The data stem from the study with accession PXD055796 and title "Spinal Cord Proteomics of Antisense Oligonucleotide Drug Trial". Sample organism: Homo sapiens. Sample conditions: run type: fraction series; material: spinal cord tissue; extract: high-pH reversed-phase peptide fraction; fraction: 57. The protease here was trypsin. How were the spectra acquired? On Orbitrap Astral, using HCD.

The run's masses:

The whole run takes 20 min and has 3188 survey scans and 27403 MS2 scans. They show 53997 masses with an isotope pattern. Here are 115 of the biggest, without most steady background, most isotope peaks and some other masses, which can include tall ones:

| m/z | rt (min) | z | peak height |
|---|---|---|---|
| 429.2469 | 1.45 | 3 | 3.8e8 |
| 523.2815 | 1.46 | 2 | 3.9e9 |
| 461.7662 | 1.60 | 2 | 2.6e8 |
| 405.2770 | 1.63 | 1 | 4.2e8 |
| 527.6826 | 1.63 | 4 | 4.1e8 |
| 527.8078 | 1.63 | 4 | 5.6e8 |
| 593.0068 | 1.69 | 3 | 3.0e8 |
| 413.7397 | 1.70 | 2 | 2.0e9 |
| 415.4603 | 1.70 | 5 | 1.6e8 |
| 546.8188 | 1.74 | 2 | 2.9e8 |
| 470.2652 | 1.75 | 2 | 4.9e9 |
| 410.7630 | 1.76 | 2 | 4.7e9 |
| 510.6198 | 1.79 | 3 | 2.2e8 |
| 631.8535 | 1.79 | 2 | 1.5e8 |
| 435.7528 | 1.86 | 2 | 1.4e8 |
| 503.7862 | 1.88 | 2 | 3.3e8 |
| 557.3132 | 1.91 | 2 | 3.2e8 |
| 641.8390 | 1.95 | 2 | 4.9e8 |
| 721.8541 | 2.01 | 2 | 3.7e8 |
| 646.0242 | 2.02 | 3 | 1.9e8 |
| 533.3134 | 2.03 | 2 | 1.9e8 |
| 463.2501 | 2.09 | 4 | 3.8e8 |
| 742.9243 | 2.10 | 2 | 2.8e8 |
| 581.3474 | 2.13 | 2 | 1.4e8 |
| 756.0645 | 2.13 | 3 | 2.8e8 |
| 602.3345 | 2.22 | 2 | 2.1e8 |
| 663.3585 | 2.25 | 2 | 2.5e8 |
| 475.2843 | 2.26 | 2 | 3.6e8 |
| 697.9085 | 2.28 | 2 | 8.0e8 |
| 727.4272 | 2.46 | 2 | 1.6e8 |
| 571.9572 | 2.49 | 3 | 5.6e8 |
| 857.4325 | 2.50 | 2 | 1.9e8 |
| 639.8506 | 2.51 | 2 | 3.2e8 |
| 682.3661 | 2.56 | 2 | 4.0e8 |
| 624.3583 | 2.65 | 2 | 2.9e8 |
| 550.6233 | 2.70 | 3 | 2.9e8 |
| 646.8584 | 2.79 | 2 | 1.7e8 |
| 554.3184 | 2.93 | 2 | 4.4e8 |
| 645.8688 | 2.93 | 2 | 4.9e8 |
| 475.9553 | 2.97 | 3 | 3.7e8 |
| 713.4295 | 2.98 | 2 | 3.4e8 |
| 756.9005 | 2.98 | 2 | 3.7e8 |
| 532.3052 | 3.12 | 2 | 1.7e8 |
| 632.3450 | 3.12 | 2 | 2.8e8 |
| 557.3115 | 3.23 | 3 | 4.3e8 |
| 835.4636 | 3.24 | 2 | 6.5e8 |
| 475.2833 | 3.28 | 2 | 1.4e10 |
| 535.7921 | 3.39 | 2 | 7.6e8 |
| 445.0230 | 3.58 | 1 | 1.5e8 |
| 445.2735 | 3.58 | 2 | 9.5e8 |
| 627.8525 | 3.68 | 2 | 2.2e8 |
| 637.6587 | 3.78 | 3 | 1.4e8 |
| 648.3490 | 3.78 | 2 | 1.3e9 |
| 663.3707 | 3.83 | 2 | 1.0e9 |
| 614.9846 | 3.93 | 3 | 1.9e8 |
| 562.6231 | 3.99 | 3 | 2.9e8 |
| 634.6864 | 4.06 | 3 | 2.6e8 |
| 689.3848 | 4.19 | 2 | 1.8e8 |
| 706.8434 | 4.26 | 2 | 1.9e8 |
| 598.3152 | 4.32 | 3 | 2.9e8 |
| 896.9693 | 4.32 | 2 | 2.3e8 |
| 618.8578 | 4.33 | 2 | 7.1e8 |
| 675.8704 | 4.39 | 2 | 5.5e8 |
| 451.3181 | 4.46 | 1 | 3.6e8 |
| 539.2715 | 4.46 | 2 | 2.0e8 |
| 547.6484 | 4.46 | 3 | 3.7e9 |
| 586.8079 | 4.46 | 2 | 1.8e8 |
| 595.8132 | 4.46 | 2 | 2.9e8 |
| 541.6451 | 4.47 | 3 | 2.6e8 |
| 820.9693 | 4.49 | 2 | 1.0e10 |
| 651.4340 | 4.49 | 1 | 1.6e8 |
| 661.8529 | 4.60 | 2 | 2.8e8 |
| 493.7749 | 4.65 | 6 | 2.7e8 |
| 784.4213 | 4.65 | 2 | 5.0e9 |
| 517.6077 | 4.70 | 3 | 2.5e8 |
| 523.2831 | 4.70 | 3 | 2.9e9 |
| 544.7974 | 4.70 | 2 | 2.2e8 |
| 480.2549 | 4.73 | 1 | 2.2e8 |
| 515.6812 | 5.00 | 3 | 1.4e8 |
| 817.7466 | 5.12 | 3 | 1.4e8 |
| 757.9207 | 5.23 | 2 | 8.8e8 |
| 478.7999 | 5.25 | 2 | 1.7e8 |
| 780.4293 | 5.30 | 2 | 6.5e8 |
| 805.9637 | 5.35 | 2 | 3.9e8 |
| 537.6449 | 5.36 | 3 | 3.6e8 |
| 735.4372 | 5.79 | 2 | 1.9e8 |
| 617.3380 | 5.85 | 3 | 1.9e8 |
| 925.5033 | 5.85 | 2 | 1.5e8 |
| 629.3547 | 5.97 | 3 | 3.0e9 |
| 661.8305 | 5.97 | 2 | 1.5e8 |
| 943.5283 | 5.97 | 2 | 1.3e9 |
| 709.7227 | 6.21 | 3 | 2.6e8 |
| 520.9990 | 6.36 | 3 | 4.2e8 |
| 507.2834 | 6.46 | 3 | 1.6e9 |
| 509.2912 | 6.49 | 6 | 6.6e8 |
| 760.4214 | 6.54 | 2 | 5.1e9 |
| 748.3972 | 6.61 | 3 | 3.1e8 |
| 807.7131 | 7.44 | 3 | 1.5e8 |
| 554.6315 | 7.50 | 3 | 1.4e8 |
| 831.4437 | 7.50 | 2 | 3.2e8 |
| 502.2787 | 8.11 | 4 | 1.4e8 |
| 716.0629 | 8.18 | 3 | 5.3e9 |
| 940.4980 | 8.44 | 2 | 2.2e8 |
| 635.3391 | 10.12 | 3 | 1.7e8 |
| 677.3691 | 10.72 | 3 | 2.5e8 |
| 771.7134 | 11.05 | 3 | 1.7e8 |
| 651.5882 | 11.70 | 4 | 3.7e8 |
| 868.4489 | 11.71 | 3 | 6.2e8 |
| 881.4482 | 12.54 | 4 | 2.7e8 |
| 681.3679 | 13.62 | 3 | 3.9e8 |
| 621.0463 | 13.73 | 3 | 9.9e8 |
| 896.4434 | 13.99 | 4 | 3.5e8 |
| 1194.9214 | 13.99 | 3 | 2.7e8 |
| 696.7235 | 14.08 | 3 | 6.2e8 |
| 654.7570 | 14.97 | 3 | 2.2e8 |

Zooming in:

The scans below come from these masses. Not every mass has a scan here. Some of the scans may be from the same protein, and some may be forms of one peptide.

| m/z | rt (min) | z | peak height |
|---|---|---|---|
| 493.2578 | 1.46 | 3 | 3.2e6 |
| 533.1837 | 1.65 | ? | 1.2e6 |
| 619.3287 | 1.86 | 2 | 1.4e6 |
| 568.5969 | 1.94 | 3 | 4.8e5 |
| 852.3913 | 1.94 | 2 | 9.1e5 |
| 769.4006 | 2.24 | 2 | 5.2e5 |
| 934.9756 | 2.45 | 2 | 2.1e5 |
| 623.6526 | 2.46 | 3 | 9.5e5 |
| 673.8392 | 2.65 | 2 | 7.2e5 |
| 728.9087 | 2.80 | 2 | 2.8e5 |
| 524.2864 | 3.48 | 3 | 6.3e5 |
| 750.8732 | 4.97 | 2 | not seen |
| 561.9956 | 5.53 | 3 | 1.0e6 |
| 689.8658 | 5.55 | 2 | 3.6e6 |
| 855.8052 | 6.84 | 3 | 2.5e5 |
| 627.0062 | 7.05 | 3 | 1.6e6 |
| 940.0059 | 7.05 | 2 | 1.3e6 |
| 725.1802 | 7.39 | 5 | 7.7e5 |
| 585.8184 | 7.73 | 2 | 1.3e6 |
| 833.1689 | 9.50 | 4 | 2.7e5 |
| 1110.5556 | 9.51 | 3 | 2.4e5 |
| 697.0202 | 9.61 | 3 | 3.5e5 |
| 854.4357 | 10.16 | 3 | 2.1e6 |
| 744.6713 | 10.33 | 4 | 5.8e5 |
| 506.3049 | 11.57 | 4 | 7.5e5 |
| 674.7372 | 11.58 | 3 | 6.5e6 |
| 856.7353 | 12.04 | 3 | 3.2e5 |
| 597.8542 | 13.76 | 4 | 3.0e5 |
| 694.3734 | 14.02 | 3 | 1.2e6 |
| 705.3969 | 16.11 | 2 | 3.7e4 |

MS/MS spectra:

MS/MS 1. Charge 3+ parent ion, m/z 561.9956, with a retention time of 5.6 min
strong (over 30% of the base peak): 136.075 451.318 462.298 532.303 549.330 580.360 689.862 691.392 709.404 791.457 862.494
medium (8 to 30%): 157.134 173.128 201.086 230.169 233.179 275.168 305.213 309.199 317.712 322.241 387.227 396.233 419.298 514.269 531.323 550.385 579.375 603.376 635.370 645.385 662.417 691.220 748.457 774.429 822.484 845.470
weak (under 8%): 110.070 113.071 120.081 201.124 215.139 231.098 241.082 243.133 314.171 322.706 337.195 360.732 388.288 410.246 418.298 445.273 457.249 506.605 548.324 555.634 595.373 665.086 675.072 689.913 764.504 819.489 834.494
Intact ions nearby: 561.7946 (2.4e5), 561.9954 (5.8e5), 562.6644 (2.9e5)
Fragment annotation:
ion	m/z
y1	451.318
y3	709.404
y2	580.360
b5	862.494
b2	549.330
b4	791.457
b1	462.298
b2-17	532.303
y3-18	691.392
b3	662.417
b2-18	531.323
b4^2+	396.233
internal SL-28	173.128
b3-17	645.385
b4-17	774.429
intact tag	305.213
b5-17	845.470
y4	822.484
internal EA	201.086
b2^2+	275.168
b4-18^2+	387.227
internal LE-28	215.139
a5	834.494
internal LE	243.133
b3-18^2+	322.706
internal LEA	314.171
internal SL	201.124
Likeliest peptide: (tmtpro)-R(cit)SLEAIEEK(tmtpro)
Assignment confidence: 90%

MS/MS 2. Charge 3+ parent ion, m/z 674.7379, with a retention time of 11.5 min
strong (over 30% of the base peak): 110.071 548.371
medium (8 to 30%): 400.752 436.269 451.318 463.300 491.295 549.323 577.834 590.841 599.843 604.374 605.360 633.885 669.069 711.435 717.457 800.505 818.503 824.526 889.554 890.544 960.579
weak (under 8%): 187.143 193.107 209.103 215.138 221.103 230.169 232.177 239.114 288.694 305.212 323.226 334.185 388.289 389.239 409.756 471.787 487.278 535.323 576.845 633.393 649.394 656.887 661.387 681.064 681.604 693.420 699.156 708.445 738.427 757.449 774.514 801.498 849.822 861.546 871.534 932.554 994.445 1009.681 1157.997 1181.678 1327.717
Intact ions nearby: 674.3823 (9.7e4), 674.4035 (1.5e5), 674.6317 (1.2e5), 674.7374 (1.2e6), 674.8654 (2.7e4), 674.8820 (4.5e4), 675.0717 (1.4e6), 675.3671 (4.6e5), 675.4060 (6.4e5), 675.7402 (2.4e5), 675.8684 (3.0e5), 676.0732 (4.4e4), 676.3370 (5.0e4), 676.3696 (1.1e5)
Fragment annotation:
ion	m/z
imm H	110.071
y2	548.371
b6	960.579
y1	451.318
b5	889.554
b8^2+	599.843
b1	491.295
b8-18^2+	590.841
y3	711.435
p-17^3+	669.069
b3	717.457
b2	604.374
b4	818.503
b7^2+	549.323
a1	463.300
b4-18	800.505
y4	824.526
internal HT	239.114
internal LT-28	187.143
y11-18^2+	757.449
intact tag	305.212
internal HT-18	221.103
b5-18	871.534
internal AH	209.103
a5	861.546
y3-18	693.420
internal LT	215.138
Likeliest peptide: (tmtpro)-WILTAAHTIYPK(tmtpro)
Assignment confidence: 50%
Could also be: (tmtpro)-WILTAAHTLYPK(tmtpro) (confidence 50%)

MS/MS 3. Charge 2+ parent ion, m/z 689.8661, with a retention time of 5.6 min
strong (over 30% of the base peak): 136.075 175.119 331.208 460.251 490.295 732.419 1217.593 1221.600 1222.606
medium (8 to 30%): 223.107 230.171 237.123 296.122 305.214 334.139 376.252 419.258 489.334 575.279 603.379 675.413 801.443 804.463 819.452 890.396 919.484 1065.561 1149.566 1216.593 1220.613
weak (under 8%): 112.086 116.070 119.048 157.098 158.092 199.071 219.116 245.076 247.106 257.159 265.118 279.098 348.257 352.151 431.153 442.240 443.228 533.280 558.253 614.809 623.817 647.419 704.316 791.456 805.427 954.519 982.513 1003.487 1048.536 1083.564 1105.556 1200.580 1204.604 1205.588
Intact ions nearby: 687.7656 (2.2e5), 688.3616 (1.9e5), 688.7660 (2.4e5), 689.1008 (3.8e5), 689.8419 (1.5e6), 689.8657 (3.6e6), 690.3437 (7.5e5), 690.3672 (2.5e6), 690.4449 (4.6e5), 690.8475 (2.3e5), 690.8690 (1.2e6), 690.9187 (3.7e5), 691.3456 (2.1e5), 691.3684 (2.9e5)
Fragment annotation:
ion	m/z
y4	460.251
y3	331.208
y1	175.119
b1	376.252
b2	489.334
b5	919.484
y5	575.279
y7	890.396
b4	804.463
b3	675.413
intact tag	305.214
y8	1003.487
b7	1105.556
a1	348.257
b8	1204.604
y6	704.316
y4-18	442.240
y5-17	558.253
b6	1048.536
y1-17	158.092
imm R-17	112.086
y2-17	257.159
y4-17	443.228
a3	647.419
internal WED	431.153
Likeliest peptide: (tmtpro)-ALWEDEGVR
Assignment confidence: 99%

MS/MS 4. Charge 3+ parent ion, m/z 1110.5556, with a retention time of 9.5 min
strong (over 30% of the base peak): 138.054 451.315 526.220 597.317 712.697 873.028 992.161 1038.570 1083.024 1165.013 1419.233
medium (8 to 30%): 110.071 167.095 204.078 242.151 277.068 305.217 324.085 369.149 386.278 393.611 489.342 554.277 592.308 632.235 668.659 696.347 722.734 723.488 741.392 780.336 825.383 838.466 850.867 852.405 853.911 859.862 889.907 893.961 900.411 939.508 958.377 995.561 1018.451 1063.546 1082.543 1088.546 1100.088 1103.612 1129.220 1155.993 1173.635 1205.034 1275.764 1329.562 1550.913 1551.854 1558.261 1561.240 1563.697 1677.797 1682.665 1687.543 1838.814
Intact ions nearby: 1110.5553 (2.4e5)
Fragment annotation:
ion	m/z
y1	451.315
b2	597.317
b8^2+	696.347
b10^2+	825.383
b5	939.508
imm H	110.071
b15^2+	1155.993
y10	1551.854
b4	838.466
b11^2+	889.907
Likeliest peptide: (tmtpro)-EYLQTHWEEEEC(cam)Q(deam)QDVSLLRK(tmtpro)
Assignment confidence: 35%
Could also be: (tmtpro)-EYLQTHWEEEEC(cam)QQ(deam)DVSLLRK(tmtpro) (confidence 25%)

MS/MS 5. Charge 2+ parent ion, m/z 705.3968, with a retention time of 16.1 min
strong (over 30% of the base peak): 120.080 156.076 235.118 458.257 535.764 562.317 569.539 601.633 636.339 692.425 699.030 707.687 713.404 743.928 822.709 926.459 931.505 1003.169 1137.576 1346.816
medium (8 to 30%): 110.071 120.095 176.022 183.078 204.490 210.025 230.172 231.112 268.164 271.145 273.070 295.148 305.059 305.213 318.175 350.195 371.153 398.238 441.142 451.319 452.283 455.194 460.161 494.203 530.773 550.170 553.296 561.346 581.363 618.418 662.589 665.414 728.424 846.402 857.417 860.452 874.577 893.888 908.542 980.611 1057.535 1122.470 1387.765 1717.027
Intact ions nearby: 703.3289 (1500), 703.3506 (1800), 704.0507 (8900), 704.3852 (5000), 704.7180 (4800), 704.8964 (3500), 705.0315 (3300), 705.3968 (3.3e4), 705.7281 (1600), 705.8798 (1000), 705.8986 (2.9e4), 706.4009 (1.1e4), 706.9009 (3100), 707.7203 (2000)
Fragment annotation:
ion	m/z
b5	931.505
b3	713.404
y1	156.076
y2-18	235.118
imm F	120.080
b1	452.283
b4	860.452
intact tag	305.213
imm H	110.071
Likeliest peptide: (tmtpro)-FNFFALLPH
Assignment confidence: 95%

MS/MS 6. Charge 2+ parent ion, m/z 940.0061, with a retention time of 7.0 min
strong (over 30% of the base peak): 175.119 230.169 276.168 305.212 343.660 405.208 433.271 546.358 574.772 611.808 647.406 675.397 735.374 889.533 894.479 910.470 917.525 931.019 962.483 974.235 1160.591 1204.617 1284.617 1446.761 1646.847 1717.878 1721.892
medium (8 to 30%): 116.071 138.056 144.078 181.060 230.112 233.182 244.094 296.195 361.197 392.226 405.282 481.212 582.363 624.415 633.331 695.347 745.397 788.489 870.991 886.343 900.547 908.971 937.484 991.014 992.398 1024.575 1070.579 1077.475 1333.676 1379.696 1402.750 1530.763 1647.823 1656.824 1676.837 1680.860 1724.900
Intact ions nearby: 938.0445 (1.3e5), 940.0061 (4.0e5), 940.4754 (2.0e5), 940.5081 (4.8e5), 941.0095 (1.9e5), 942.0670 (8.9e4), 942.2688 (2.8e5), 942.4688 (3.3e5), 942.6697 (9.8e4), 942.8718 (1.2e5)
Fragment annotation:
ion	m/z
b1	433.271
y10	1204.617
y12	1446.761
a3	647.406
p-18^2+	931.019
y2	276.168
b5	917.525
intact tag	305.212
y1	175.119
b3	675.397
y8	962.483
a5	889.533
y6	735.374
y3	405.208
b2	546.358
b4	788.489
a1	405.282
y11	1333.676
Likeliest peptide: (tmtpro)-QLELENLTTQETR
Assignment confidence: 99%

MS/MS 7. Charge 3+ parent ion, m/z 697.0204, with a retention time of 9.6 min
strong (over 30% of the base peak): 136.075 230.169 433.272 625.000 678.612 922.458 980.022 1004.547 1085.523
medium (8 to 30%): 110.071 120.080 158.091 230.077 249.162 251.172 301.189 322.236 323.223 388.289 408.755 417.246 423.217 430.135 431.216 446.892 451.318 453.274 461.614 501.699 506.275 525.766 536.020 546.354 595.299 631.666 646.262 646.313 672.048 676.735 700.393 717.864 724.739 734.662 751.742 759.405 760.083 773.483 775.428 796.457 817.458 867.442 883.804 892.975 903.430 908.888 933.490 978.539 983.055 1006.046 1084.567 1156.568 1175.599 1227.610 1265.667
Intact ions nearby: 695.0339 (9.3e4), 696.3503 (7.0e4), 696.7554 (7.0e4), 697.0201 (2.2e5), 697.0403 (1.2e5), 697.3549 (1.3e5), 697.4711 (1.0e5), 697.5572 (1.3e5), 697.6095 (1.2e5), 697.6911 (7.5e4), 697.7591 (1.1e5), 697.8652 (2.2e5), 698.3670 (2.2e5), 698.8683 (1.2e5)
Fragment annotation:
ion	m/z
imm Y	136.075
b1	433.272
y7	922.458
b7	1004.547
y8	1085.523
y9	1156.568
b6	933.490
y5	646.313
y3	417.246
y1-17	158.091
y6	759.405
y10	1227.610
b2	546.354
b4	775.428
Likeliest peptide: (tmtpro)-QLNDSAAYYLNDLER
Assignment confidence: 99%

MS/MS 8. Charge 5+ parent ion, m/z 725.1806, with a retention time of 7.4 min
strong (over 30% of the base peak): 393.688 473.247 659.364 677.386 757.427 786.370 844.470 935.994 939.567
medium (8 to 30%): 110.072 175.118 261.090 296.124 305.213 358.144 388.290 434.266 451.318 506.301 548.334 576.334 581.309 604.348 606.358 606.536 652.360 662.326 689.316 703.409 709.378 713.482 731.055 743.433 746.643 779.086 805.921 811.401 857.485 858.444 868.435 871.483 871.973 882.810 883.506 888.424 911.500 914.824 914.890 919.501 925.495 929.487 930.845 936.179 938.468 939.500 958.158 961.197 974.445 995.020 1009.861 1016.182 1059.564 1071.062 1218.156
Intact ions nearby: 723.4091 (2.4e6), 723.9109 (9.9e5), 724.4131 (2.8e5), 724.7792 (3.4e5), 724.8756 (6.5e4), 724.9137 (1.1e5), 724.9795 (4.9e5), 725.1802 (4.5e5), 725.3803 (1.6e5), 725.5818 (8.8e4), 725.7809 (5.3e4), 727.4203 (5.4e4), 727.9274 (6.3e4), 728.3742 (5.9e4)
Fragment annotation:
ion	m/z
y8	786.370
b11^2+	757.427
y5	473.247
b14^2+	935.994
y8^2+	393.688
b17^3+	844.470
b4-18	659.364
y7	689.316
b3	576.334
y10	974.445
b18^3+	882.810
a3	548.334
intact tag	305.213
b6	919.501
y1	175.118
b13^2+	871.483
internal PME	358.144
b9^2+	652.360
internal ME	261.090
Likeliest peptide: (tmtpro)-EAATLEVERPLPMEVEK(tmtpro)N(deam)STPSEPGSGR with an M+2 precursor
Assignment confidence: 90%

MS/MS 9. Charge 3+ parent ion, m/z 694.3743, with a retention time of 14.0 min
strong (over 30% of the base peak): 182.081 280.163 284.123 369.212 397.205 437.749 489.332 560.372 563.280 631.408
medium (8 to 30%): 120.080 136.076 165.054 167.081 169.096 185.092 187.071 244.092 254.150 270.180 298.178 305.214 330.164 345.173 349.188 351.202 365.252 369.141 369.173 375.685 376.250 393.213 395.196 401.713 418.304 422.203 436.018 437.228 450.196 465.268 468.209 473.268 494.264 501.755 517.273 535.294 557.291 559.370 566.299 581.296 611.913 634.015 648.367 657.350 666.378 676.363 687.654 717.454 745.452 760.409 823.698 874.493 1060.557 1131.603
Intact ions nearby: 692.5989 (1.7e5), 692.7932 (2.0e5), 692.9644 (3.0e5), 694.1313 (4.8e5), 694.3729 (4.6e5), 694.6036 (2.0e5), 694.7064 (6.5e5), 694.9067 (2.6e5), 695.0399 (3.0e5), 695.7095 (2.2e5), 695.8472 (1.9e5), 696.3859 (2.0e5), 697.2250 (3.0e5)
Fragment annotation:
ion	m/z
b3	560.372
b2	489.332
b4	631.408
y1	182.081
b5	745.452
imm Y	136.076
b1	376.250
b9	1131.603
internal DAG	244.092
internal TLD	330.164
internal GLV	270.180
b8	1060.557
b6	874.493
a5	717.454
intact tag	305.214
Likeliest peptide: (tmtpro)-AIAANEADAVTLDAGLVY
Assignment confidence: 99%

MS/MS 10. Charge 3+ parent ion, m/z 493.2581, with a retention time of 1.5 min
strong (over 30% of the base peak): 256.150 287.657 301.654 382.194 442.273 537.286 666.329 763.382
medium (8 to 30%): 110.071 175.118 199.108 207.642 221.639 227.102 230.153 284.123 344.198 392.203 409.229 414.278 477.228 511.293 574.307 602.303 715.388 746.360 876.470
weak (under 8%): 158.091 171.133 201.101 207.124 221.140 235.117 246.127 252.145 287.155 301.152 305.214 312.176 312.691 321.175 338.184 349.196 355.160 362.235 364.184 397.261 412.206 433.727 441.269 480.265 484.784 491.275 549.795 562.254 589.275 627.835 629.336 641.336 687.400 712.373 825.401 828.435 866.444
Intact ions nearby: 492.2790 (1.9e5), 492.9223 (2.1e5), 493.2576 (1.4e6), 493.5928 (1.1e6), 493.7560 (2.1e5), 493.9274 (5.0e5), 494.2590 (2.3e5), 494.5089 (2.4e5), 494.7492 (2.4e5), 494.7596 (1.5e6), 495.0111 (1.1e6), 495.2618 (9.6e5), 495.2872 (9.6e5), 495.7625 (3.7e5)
Fragment annotation:
ion	m/z
y7	763.382
b1	442.273
b2^2+	301.654
y5	537.286
y6	666.329
y7^2+	382.194
y1	175.118
b2	602.303
imm H	110.071
a1	414.278
a2	574.307
b3	715.388
b1^2+	221.639
y3	409.229
y3-17	392.203
y7-17	746.360
internal PE-28	199.108
internal PE	227.102
internal PEG	284.123
y8	876.470
b3-18^2+	349.196
intact tag	305.214
a3	687.400
internal PH	235.117
y4	480.265
internal PEGA	355.160
y1-17	158.091
internal PH-28	207.124
y2	312.176
internal PEGAPH	589.275
Likeliest peptide: (tmtpro)-HC(cam)LPEGAPHR
Assignment confidence: 99%

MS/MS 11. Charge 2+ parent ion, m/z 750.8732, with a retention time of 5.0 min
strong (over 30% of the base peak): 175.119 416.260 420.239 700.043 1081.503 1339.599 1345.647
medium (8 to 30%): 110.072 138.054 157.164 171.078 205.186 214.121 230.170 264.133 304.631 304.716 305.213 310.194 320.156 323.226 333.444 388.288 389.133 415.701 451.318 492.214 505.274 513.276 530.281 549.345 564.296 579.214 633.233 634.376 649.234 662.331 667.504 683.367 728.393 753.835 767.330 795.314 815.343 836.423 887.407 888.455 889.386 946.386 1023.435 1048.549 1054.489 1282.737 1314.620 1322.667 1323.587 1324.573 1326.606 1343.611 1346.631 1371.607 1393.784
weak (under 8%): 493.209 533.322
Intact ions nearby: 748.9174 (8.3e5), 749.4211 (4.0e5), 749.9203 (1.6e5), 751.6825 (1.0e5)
Fragment annotation:
ion	m/z
y3	416.260
y1	175.119
y9	1081.503
b1	420.239
intact tag	305.213
b3	564.296
y4-18	513.276
y5	662.331
b9	1326.606
Likeliest peptide: (tmtpro)-DSGFQMN(deam)QLR
Assignment confidence: 90%

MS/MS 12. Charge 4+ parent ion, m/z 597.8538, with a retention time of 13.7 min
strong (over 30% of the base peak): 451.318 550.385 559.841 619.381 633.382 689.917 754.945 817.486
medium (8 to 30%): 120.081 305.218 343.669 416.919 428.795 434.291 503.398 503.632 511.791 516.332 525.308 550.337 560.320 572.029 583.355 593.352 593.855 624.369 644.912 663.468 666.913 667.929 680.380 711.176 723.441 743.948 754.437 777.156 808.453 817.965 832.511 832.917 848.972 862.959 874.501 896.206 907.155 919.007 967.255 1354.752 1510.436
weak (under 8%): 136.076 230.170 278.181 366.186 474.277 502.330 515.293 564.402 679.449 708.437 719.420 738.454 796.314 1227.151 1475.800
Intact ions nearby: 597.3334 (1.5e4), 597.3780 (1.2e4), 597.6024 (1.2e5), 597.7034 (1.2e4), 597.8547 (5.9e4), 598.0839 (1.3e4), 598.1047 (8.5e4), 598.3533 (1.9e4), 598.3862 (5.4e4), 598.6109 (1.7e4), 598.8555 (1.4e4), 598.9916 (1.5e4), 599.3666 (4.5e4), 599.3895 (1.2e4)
Fragment annotation:
ion	m/z
y1	451.318
b5^2+	633.382
y2	550.385
b4^2+	559.841
b6^2+	689.917
b7^2+ isotope	754.945
b3^2+	516.332
imm F	120.081
b9^2+	862.959
b5-18^2+	624.369
y1-17	434.291
y3	663.468
b7^2+	754.437
Likeliest peptide: (tmtpro)-K(tmtpro)FFSFIEGC(cam)LVK(tmtpro) with an M+1 precursor
Assignment confidence: 99%

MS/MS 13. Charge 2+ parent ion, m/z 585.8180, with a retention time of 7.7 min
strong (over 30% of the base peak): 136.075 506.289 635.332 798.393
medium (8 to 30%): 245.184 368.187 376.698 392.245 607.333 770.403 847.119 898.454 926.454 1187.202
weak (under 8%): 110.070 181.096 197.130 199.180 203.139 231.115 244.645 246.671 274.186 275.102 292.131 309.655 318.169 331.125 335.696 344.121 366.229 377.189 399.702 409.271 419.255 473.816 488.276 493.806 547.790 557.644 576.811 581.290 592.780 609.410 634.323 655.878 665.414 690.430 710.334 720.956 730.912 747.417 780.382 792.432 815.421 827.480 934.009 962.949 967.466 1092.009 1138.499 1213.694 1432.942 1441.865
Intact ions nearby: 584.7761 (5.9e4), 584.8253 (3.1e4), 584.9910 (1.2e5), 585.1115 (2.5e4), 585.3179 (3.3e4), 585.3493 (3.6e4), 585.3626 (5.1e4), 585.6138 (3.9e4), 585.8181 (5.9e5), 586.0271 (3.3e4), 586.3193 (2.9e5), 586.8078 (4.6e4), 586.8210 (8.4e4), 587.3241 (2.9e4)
Fragment annotation:
ion	m/z
b3	635.332
imm Y	136.075
b4	798.393
b2	506.289
a4	770.403
b5	926.454
y2	245.184
a5	898.454
b1	392.245
a3	607.333
internal YQ	292.131
p-18^2+	576.811
b2-18	488.276
b4-18	780.382
Likeliest peptide: (tmtpro)-SNEYQLI
Assignment confidence: 90%

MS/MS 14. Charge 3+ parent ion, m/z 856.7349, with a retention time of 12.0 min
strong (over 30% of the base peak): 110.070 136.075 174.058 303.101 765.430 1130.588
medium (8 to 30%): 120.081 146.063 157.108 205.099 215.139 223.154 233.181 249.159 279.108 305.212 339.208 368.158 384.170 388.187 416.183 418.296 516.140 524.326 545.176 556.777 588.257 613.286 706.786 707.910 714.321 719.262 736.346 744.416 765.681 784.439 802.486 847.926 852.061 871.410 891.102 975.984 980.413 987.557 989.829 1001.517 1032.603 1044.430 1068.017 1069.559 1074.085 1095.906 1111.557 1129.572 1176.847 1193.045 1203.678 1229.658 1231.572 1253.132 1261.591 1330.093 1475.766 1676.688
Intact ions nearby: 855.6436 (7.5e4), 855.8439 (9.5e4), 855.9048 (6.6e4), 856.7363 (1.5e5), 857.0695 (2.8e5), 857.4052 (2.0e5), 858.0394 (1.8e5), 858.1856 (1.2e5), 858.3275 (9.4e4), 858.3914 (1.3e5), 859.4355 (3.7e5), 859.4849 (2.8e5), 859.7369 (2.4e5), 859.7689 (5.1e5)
Fragment annotation:
ion	m/z
b2	303.101
b1	174.058
imm H	110.070
imm Y	136.075
a1	146.063
b3	416.183
y6	744.416
y9	1129.572
y8	1001.517
imm F	120.081
a3	388.187
y17-18^2+	1068.017
internal YFG	368.158
y1-18	157.108
y9-17^2+	556.777
y9-18	1111.557
y4	524.326
Likeliest peptide: (ac)-MELYFGEYQHVQQEYGVHLR
Assignment confidence: 90%

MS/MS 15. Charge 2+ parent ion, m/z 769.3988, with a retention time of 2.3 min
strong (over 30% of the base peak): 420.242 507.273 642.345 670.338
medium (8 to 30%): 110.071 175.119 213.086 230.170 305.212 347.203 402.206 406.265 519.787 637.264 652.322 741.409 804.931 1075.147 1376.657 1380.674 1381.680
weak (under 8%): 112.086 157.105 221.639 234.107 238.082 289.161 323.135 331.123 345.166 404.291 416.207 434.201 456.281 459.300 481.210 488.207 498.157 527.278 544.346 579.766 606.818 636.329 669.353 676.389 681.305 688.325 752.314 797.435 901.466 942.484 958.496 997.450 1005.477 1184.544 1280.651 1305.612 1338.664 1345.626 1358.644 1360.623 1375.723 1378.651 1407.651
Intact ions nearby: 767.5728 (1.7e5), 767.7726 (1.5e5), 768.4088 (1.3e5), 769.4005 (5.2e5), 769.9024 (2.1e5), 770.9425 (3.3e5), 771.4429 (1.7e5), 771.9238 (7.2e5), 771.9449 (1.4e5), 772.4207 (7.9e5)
Fragment annotation:
ion	m/z
y3	347.203
intact tag	305.212
b1	406.265
y1	175.119
y8	901.466
imm R-17	112.086
Likeliest peptide: (tmtpro)-TAC(cam)PSLQEATR
Assignment confidence: 90%

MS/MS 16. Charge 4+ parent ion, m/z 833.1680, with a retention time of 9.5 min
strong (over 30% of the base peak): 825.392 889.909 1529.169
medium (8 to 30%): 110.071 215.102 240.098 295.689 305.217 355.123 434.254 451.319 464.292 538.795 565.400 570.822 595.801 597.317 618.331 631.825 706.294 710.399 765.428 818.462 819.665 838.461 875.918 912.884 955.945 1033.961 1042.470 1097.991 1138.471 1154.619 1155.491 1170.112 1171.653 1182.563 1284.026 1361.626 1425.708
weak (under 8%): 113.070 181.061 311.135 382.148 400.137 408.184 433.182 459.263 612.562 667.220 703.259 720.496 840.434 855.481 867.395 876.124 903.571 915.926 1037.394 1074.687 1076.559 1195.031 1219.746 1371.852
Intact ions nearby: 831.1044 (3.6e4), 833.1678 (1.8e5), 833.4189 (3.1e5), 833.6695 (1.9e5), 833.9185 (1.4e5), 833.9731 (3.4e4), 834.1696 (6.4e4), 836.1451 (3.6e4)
Fragment annotation:
ion	m/z
b11^2+	889.909
b10^2+	825.392
y1	451.319
b15^2+	1155.491
b19^2+	1361.626
b3	710.399
b4	838.461
b13^2+	1033.961
b6^2+	538.795
b7^2+	631.825
b14^2+	1097.991
b2	597.317
imm H	110.071
b1	434.254
b6	1076.559
Likeliest peptide: (tmtpro)-EYLQTHWEEEEC(cam)QQDVSLLR(cit)K(tmtpro)
Assignment confidence: 80%

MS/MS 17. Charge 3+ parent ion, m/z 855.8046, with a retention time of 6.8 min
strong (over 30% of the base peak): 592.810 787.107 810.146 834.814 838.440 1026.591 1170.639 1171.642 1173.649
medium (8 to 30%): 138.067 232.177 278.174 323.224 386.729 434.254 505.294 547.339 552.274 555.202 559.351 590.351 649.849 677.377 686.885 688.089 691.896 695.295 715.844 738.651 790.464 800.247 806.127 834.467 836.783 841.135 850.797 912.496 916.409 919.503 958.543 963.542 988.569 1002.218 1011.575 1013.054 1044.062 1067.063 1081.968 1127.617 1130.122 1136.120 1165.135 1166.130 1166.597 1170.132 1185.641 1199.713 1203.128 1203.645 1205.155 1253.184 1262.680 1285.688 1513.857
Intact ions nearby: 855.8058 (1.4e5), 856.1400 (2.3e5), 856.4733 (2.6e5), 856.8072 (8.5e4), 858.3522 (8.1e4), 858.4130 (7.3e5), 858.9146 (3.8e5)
Fragment annotation:
ion	m/z
b1	434.254
b2	505.294
b10-18^2+	691.896
b11	1513.857
b6	919.503
b5	790.464
y8	1262.680
b4	677.377
b9-18	1285.688
Likeliest peptide: (tmtpro)-EAATLEVERPLPM(ox)EVEK(tmtpro)
Assignment confidence: 90%

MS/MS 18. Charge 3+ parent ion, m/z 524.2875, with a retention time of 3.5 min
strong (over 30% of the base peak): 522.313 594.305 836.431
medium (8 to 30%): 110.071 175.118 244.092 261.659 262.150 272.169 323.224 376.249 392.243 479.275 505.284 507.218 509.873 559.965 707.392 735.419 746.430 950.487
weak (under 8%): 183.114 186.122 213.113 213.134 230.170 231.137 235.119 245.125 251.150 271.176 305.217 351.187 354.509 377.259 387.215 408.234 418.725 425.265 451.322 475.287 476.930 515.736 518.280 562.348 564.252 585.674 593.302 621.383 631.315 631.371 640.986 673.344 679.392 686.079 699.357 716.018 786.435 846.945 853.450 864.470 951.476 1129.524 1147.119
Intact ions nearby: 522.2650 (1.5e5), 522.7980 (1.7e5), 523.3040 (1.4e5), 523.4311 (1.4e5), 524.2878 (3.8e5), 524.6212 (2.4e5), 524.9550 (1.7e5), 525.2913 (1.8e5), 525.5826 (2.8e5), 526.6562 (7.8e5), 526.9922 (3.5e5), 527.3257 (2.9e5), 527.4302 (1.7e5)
Fragment annotation:
ion	m/z
y4	522.313
b3	594.305
b5	836.431
y4^2+	261.659
y1	175.118
b4	707.392
y6	735.419
b6	950.487
imm H	110.071
b2	479.275
b1	392.243
y4-17	505.284
internal EN	244.092
y2-17	271.176
internal PH	235.119
y3^2+	213.134
y3-17	408.234
y5	621.383
y7	864.470
internal HL	251.150
p-18^3+	518.280
y3	425.265
a4	679.392
Likeliest peptide: (tmtpro)-SSDLENVPHLR
Assignment confidence: 99%

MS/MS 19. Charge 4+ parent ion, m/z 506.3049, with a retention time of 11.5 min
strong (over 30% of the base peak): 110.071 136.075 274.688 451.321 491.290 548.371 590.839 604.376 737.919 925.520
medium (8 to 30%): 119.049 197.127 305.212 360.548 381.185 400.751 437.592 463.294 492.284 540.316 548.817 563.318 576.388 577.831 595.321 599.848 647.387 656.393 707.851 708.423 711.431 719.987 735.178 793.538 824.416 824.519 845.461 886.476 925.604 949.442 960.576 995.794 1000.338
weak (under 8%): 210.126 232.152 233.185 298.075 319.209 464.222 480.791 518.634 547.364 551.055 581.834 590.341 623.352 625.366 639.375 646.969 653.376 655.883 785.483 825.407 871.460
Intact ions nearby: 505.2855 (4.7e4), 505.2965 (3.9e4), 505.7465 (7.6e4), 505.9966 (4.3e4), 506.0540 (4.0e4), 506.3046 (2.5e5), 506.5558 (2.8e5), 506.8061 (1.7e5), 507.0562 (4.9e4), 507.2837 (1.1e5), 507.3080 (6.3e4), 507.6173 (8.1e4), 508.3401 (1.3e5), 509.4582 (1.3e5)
Fragment annotation:
ion	m/z
y2	548.371
imm Y	136.075
b1	491.290
y1	451.321
b10^2+	737.919
y2^2+	274.688
b8-18^2+	590.839
imm H	110.071
b2	604.376
b8^2+	599.848
intact tag	305.212
b9-18^2+	647.387
b6	960.576
b9^2+	656.393
y4	824.519
b7-18^2+	540.316
a2	576.388
y3	711.431
y5^2+	463.294
internal TAAH	381.185
y9^2+	653.376
Likeliest peptide: (tmtpro)-WILTAAHTIYPK(tmtpro)
Assignment confidence: 50%
Could also be: (tmtpro)-WILTAAHTLYPK(tmtpro) (confidence 50%)

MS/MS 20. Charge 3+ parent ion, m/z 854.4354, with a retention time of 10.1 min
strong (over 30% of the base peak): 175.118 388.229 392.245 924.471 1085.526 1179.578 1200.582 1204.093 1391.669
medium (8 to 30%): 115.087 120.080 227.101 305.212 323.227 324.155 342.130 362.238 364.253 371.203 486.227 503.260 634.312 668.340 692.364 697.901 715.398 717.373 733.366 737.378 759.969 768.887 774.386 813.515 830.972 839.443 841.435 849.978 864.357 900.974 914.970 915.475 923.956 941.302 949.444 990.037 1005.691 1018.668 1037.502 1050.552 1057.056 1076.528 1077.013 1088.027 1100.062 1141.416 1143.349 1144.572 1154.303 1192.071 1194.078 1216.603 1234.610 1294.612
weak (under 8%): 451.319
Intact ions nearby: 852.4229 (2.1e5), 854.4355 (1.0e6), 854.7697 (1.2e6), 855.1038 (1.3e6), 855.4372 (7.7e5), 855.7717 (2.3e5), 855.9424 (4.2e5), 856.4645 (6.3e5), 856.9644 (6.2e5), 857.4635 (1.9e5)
Fragment annotation:
ion	m/z
y3	388.229
y10	1179.578
b1	392.245
y1	175.118
y19^2+	1085.526
y12	1391.669
b14^2+ isotope	915.475
y19-17^2+	1077.013
imm F	120.080
y16^2+	923.956
a1	364.253
b18^2+	1144.572
y13^2+	774.386
b19^2+	1194.078
intact tag	305.212
y4	503.260
b4	715.398
b14^2+	914.970
b13^2+	841.435
y11	1294.612
internal PPE	324.155
y9	1050.552
internal PE	227.101
y6	733.366
y3-17	371.203
y19-18^2+	1076.528
internal PDE	342.130
y4-17	486.227
Likeliest peptide: (tmtpro)-SPPELGERPDELGFVMDNVR
Assignment confidence: 99%

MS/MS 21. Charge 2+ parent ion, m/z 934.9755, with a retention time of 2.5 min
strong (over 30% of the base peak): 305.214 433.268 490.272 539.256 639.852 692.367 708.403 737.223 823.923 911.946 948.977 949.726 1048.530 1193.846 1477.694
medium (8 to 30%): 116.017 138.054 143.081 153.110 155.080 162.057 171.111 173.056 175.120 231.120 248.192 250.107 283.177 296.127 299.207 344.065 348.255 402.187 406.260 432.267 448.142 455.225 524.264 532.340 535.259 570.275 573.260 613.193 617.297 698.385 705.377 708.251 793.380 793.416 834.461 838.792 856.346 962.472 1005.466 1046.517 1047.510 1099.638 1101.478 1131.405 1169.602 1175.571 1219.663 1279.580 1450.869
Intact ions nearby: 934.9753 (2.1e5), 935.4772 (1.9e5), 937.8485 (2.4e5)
Fragment annotation:
ion	m/z
b3	692.367
intact tag	305.214
y3	708.403
b1	433.268
y6	1048.530
b6	1047.510
b2	532.340
Likeliest peptide: (tmtpro)-QVC(cam)EPENPC(cam)K(tmtpro)
Assignment confidence: 90%

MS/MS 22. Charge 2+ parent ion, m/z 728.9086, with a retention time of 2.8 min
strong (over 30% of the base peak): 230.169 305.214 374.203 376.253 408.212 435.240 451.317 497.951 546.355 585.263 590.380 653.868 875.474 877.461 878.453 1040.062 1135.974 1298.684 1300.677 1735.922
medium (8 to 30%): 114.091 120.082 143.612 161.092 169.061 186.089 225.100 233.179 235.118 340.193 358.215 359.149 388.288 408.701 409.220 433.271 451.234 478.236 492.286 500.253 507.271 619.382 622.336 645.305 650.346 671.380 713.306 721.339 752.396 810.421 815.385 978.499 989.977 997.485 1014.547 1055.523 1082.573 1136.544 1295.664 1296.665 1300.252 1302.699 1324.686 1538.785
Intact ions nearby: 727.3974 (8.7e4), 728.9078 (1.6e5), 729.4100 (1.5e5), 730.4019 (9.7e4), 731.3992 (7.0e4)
Fragment annotation:
ion	m/z
y1	451.317
b6	877.461
intact tag	305.214
b3	546.355
b1	376.253
b2	433.271
y4	810.421
Likeliest peptide: (tmtpro)-AGLTDDEK(tmtpro)
Assignment confidence: 65%

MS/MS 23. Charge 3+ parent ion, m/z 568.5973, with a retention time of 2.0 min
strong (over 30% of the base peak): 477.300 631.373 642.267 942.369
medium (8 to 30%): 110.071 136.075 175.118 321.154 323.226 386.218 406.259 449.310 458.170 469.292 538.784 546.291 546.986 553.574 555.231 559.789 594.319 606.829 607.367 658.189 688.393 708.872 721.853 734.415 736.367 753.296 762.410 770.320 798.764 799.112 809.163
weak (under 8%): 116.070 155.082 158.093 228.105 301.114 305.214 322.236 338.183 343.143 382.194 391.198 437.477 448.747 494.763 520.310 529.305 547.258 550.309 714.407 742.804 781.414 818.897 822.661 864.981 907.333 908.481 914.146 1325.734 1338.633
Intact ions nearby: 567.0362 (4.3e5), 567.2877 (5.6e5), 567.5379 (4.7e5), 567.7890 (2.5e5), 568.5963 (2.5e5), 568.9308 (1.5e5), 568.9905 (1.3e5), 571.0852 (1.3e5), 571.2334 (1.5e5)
Fragment annotation:
ion	m/z
b4	631.373
b2	477.300
y8	942.369
y5	642.267
b1	406.259
y4	555.231
y6	770.320
imm Y	136.075
y6-17	753.296
internal PGMGD	458.170
a5	734.415
y2-17	321.154
y1	175.118
b5	762.410
a2	449.310
internal GDQ	301.114
internal PG	155.082
y1-17	158.093
y2	338.183
intact tag	305.214
internal PGMG	343.143
Likeliest peptide: (tmtpro)-TAPGMGDQSGC(cam)YR
Assignment confidence: 99%

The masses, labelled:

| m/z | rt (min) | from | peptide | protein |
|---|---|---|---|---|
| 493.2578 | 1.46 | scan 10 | (tmtpro)-HC(cam)LPEGAPHR | NID2 |
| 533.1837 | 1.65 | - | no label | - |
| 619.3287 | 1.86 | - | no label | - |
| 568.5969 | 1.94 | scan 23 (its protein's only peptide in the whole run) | (tmtpro)-TAPGMGDQSGC(cam)YR | RBM4B (or a close relative) (rests on one peptide) |
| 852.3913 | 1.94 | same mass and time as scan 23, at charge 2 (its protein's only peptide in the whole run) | (tmtpro)-TAPGMGDQSGC(cam)YR | RBM4B (or a close relative) (rests on one peptide) |
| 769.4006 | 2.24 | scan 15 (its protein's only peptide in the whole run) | (tmtpro)-TAC(cam)PSLQEATR | KNDC1 (rests on one peptide) |
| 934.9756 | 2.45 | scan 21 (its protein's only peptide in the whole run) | (tmtpro)-QVC(cam)EPENPC(cam)K(tmtpro) | THBS2 (rests on one peptide) |
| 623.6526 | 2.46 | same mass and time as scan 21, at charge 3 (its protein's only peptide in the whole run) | (tmtpro)-QVC(cam)EPENPC(cam)K(tmtpro) | THBS2 (rests on one peptide) |
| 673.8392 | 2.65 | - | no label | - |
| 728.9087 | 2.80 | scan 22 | (tmtpro)-AGLTDDEK(tmtpro) (uncertain) | ENOPH1, if the peptide is right |
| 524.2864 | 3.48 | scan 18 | (tmtpro)-SSDLENVPHLR | PRELP |
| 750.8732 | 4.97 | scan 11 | (tmtpro)-DSGFQMN(deam)QLR | TF |
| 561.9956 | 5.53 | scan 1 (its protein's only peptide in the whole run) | (tmtpro)-R(cit)SLEAIEEK(tmtpro) | PLCL1 (rests on one peptide) |
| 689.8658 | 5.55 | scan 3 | (tmtpro)-ALWEDEGVR | GNAS |
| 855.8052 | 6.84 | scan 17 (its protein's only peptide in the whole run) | (tmtpro)-EAATLEVERPLPM(ox)EVEK(tmtpro) | HDGF (rests on one peptide) |
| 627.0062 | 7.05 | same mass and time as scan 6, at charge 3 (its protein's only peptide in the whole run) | (tmtpro)-QLELENLTTQETR | PTPN1 (rests on one peptide) |
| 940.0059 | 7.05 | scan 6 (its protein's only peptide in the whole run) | (tmtpro)-QLELENLTTQETR | PTPN1 (rests on one peptide) |
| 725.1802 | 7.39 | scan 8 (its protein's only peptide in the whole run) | (tmtpro)-EAATLEVERPLPMEVEK(tmtpro)N(deam)STPSEPGSGR with an M+2 precursor | HDGF (rests on one peptide) |
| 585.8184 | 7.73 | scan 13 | (tmtpro)-SNEYQLI | GNAS (or a close relative) |
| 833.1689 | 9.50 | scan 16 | (tmtpro)-EYLQTHWEEEEC(cam)QQDVSLLR(cit)K(tmtpro) (uncertain) | ENOPH1, if the peptide is right |
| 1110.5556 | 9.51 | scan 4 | (tmtpro)-EYLQTHWEEEEC(cam)Q(deam)QDVSLLRK(tmtpro) (only a guess) | ENOPH1, if the peptide is right |
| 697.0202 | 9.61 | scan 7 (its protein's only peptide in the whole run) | (tmtpro)-QLNDSAAYYLNDLER | GNAI2 (rests on one peptide) |
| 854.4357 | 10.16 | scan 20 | (tmtpro)-SPPELGERPDELGFVMDNVR | PLXNA1 |
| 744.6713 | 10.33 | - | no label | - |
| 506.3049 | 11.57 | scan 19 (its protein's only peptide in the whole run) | (tmtpro)-WILTAAHTIYPK(tmtpro) (I or L uncertain) | C1RL (or a close relative) (rests on one peptide) |
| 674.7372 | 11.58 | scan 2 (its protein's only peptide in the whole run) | (tmtpro)-WILTAAHTIYPK(tmtpro) (I or L uncertain) | C1RL (or a close relative) (rests on one peptide) |
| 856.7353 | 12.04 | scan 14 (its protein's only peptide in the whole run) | (ac)-MELYFGEYQHVQQEYGVHLR | CGNL1 (rests on one peptide) |
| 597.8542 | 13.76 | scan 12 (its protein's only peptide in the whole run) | (tmtpro)-K(tmtpro)FFSFIEGC(cam)LVK(tmtpro) with an M+1 precursor | MAP4K4 (or a close relative) (rests on one peptide) |
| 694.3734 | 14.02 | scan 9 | (tmtpro)-AIAANEADAVTLDAGLVY | TF |
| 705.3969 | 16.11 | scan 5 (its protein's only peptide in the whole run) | (tmtpro)-FNFFALLPH | NDUFAF7 (rests on one peptide) |

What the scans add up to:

- Scans 3 and 13: 2 peptides of Guanine nucleotide-binding protein G(s) subunit alpha isoforms short (GNAS, P63092). These scans cover residues 152-160 and 166-172 of its 394 residues. 1 of the peptides could also come from a close relative.
- Scans 8 and 17: 2 peptides of Hepatoma-derived growth factor (HDGF, P51858). These scans cover residues 181-208 of its 240 residues.
- Scans 9 and 11: 2 peptides of Serotransferrin (TF, P02787). These scans cover residues 70-87 and 123-132 of its 698 residues.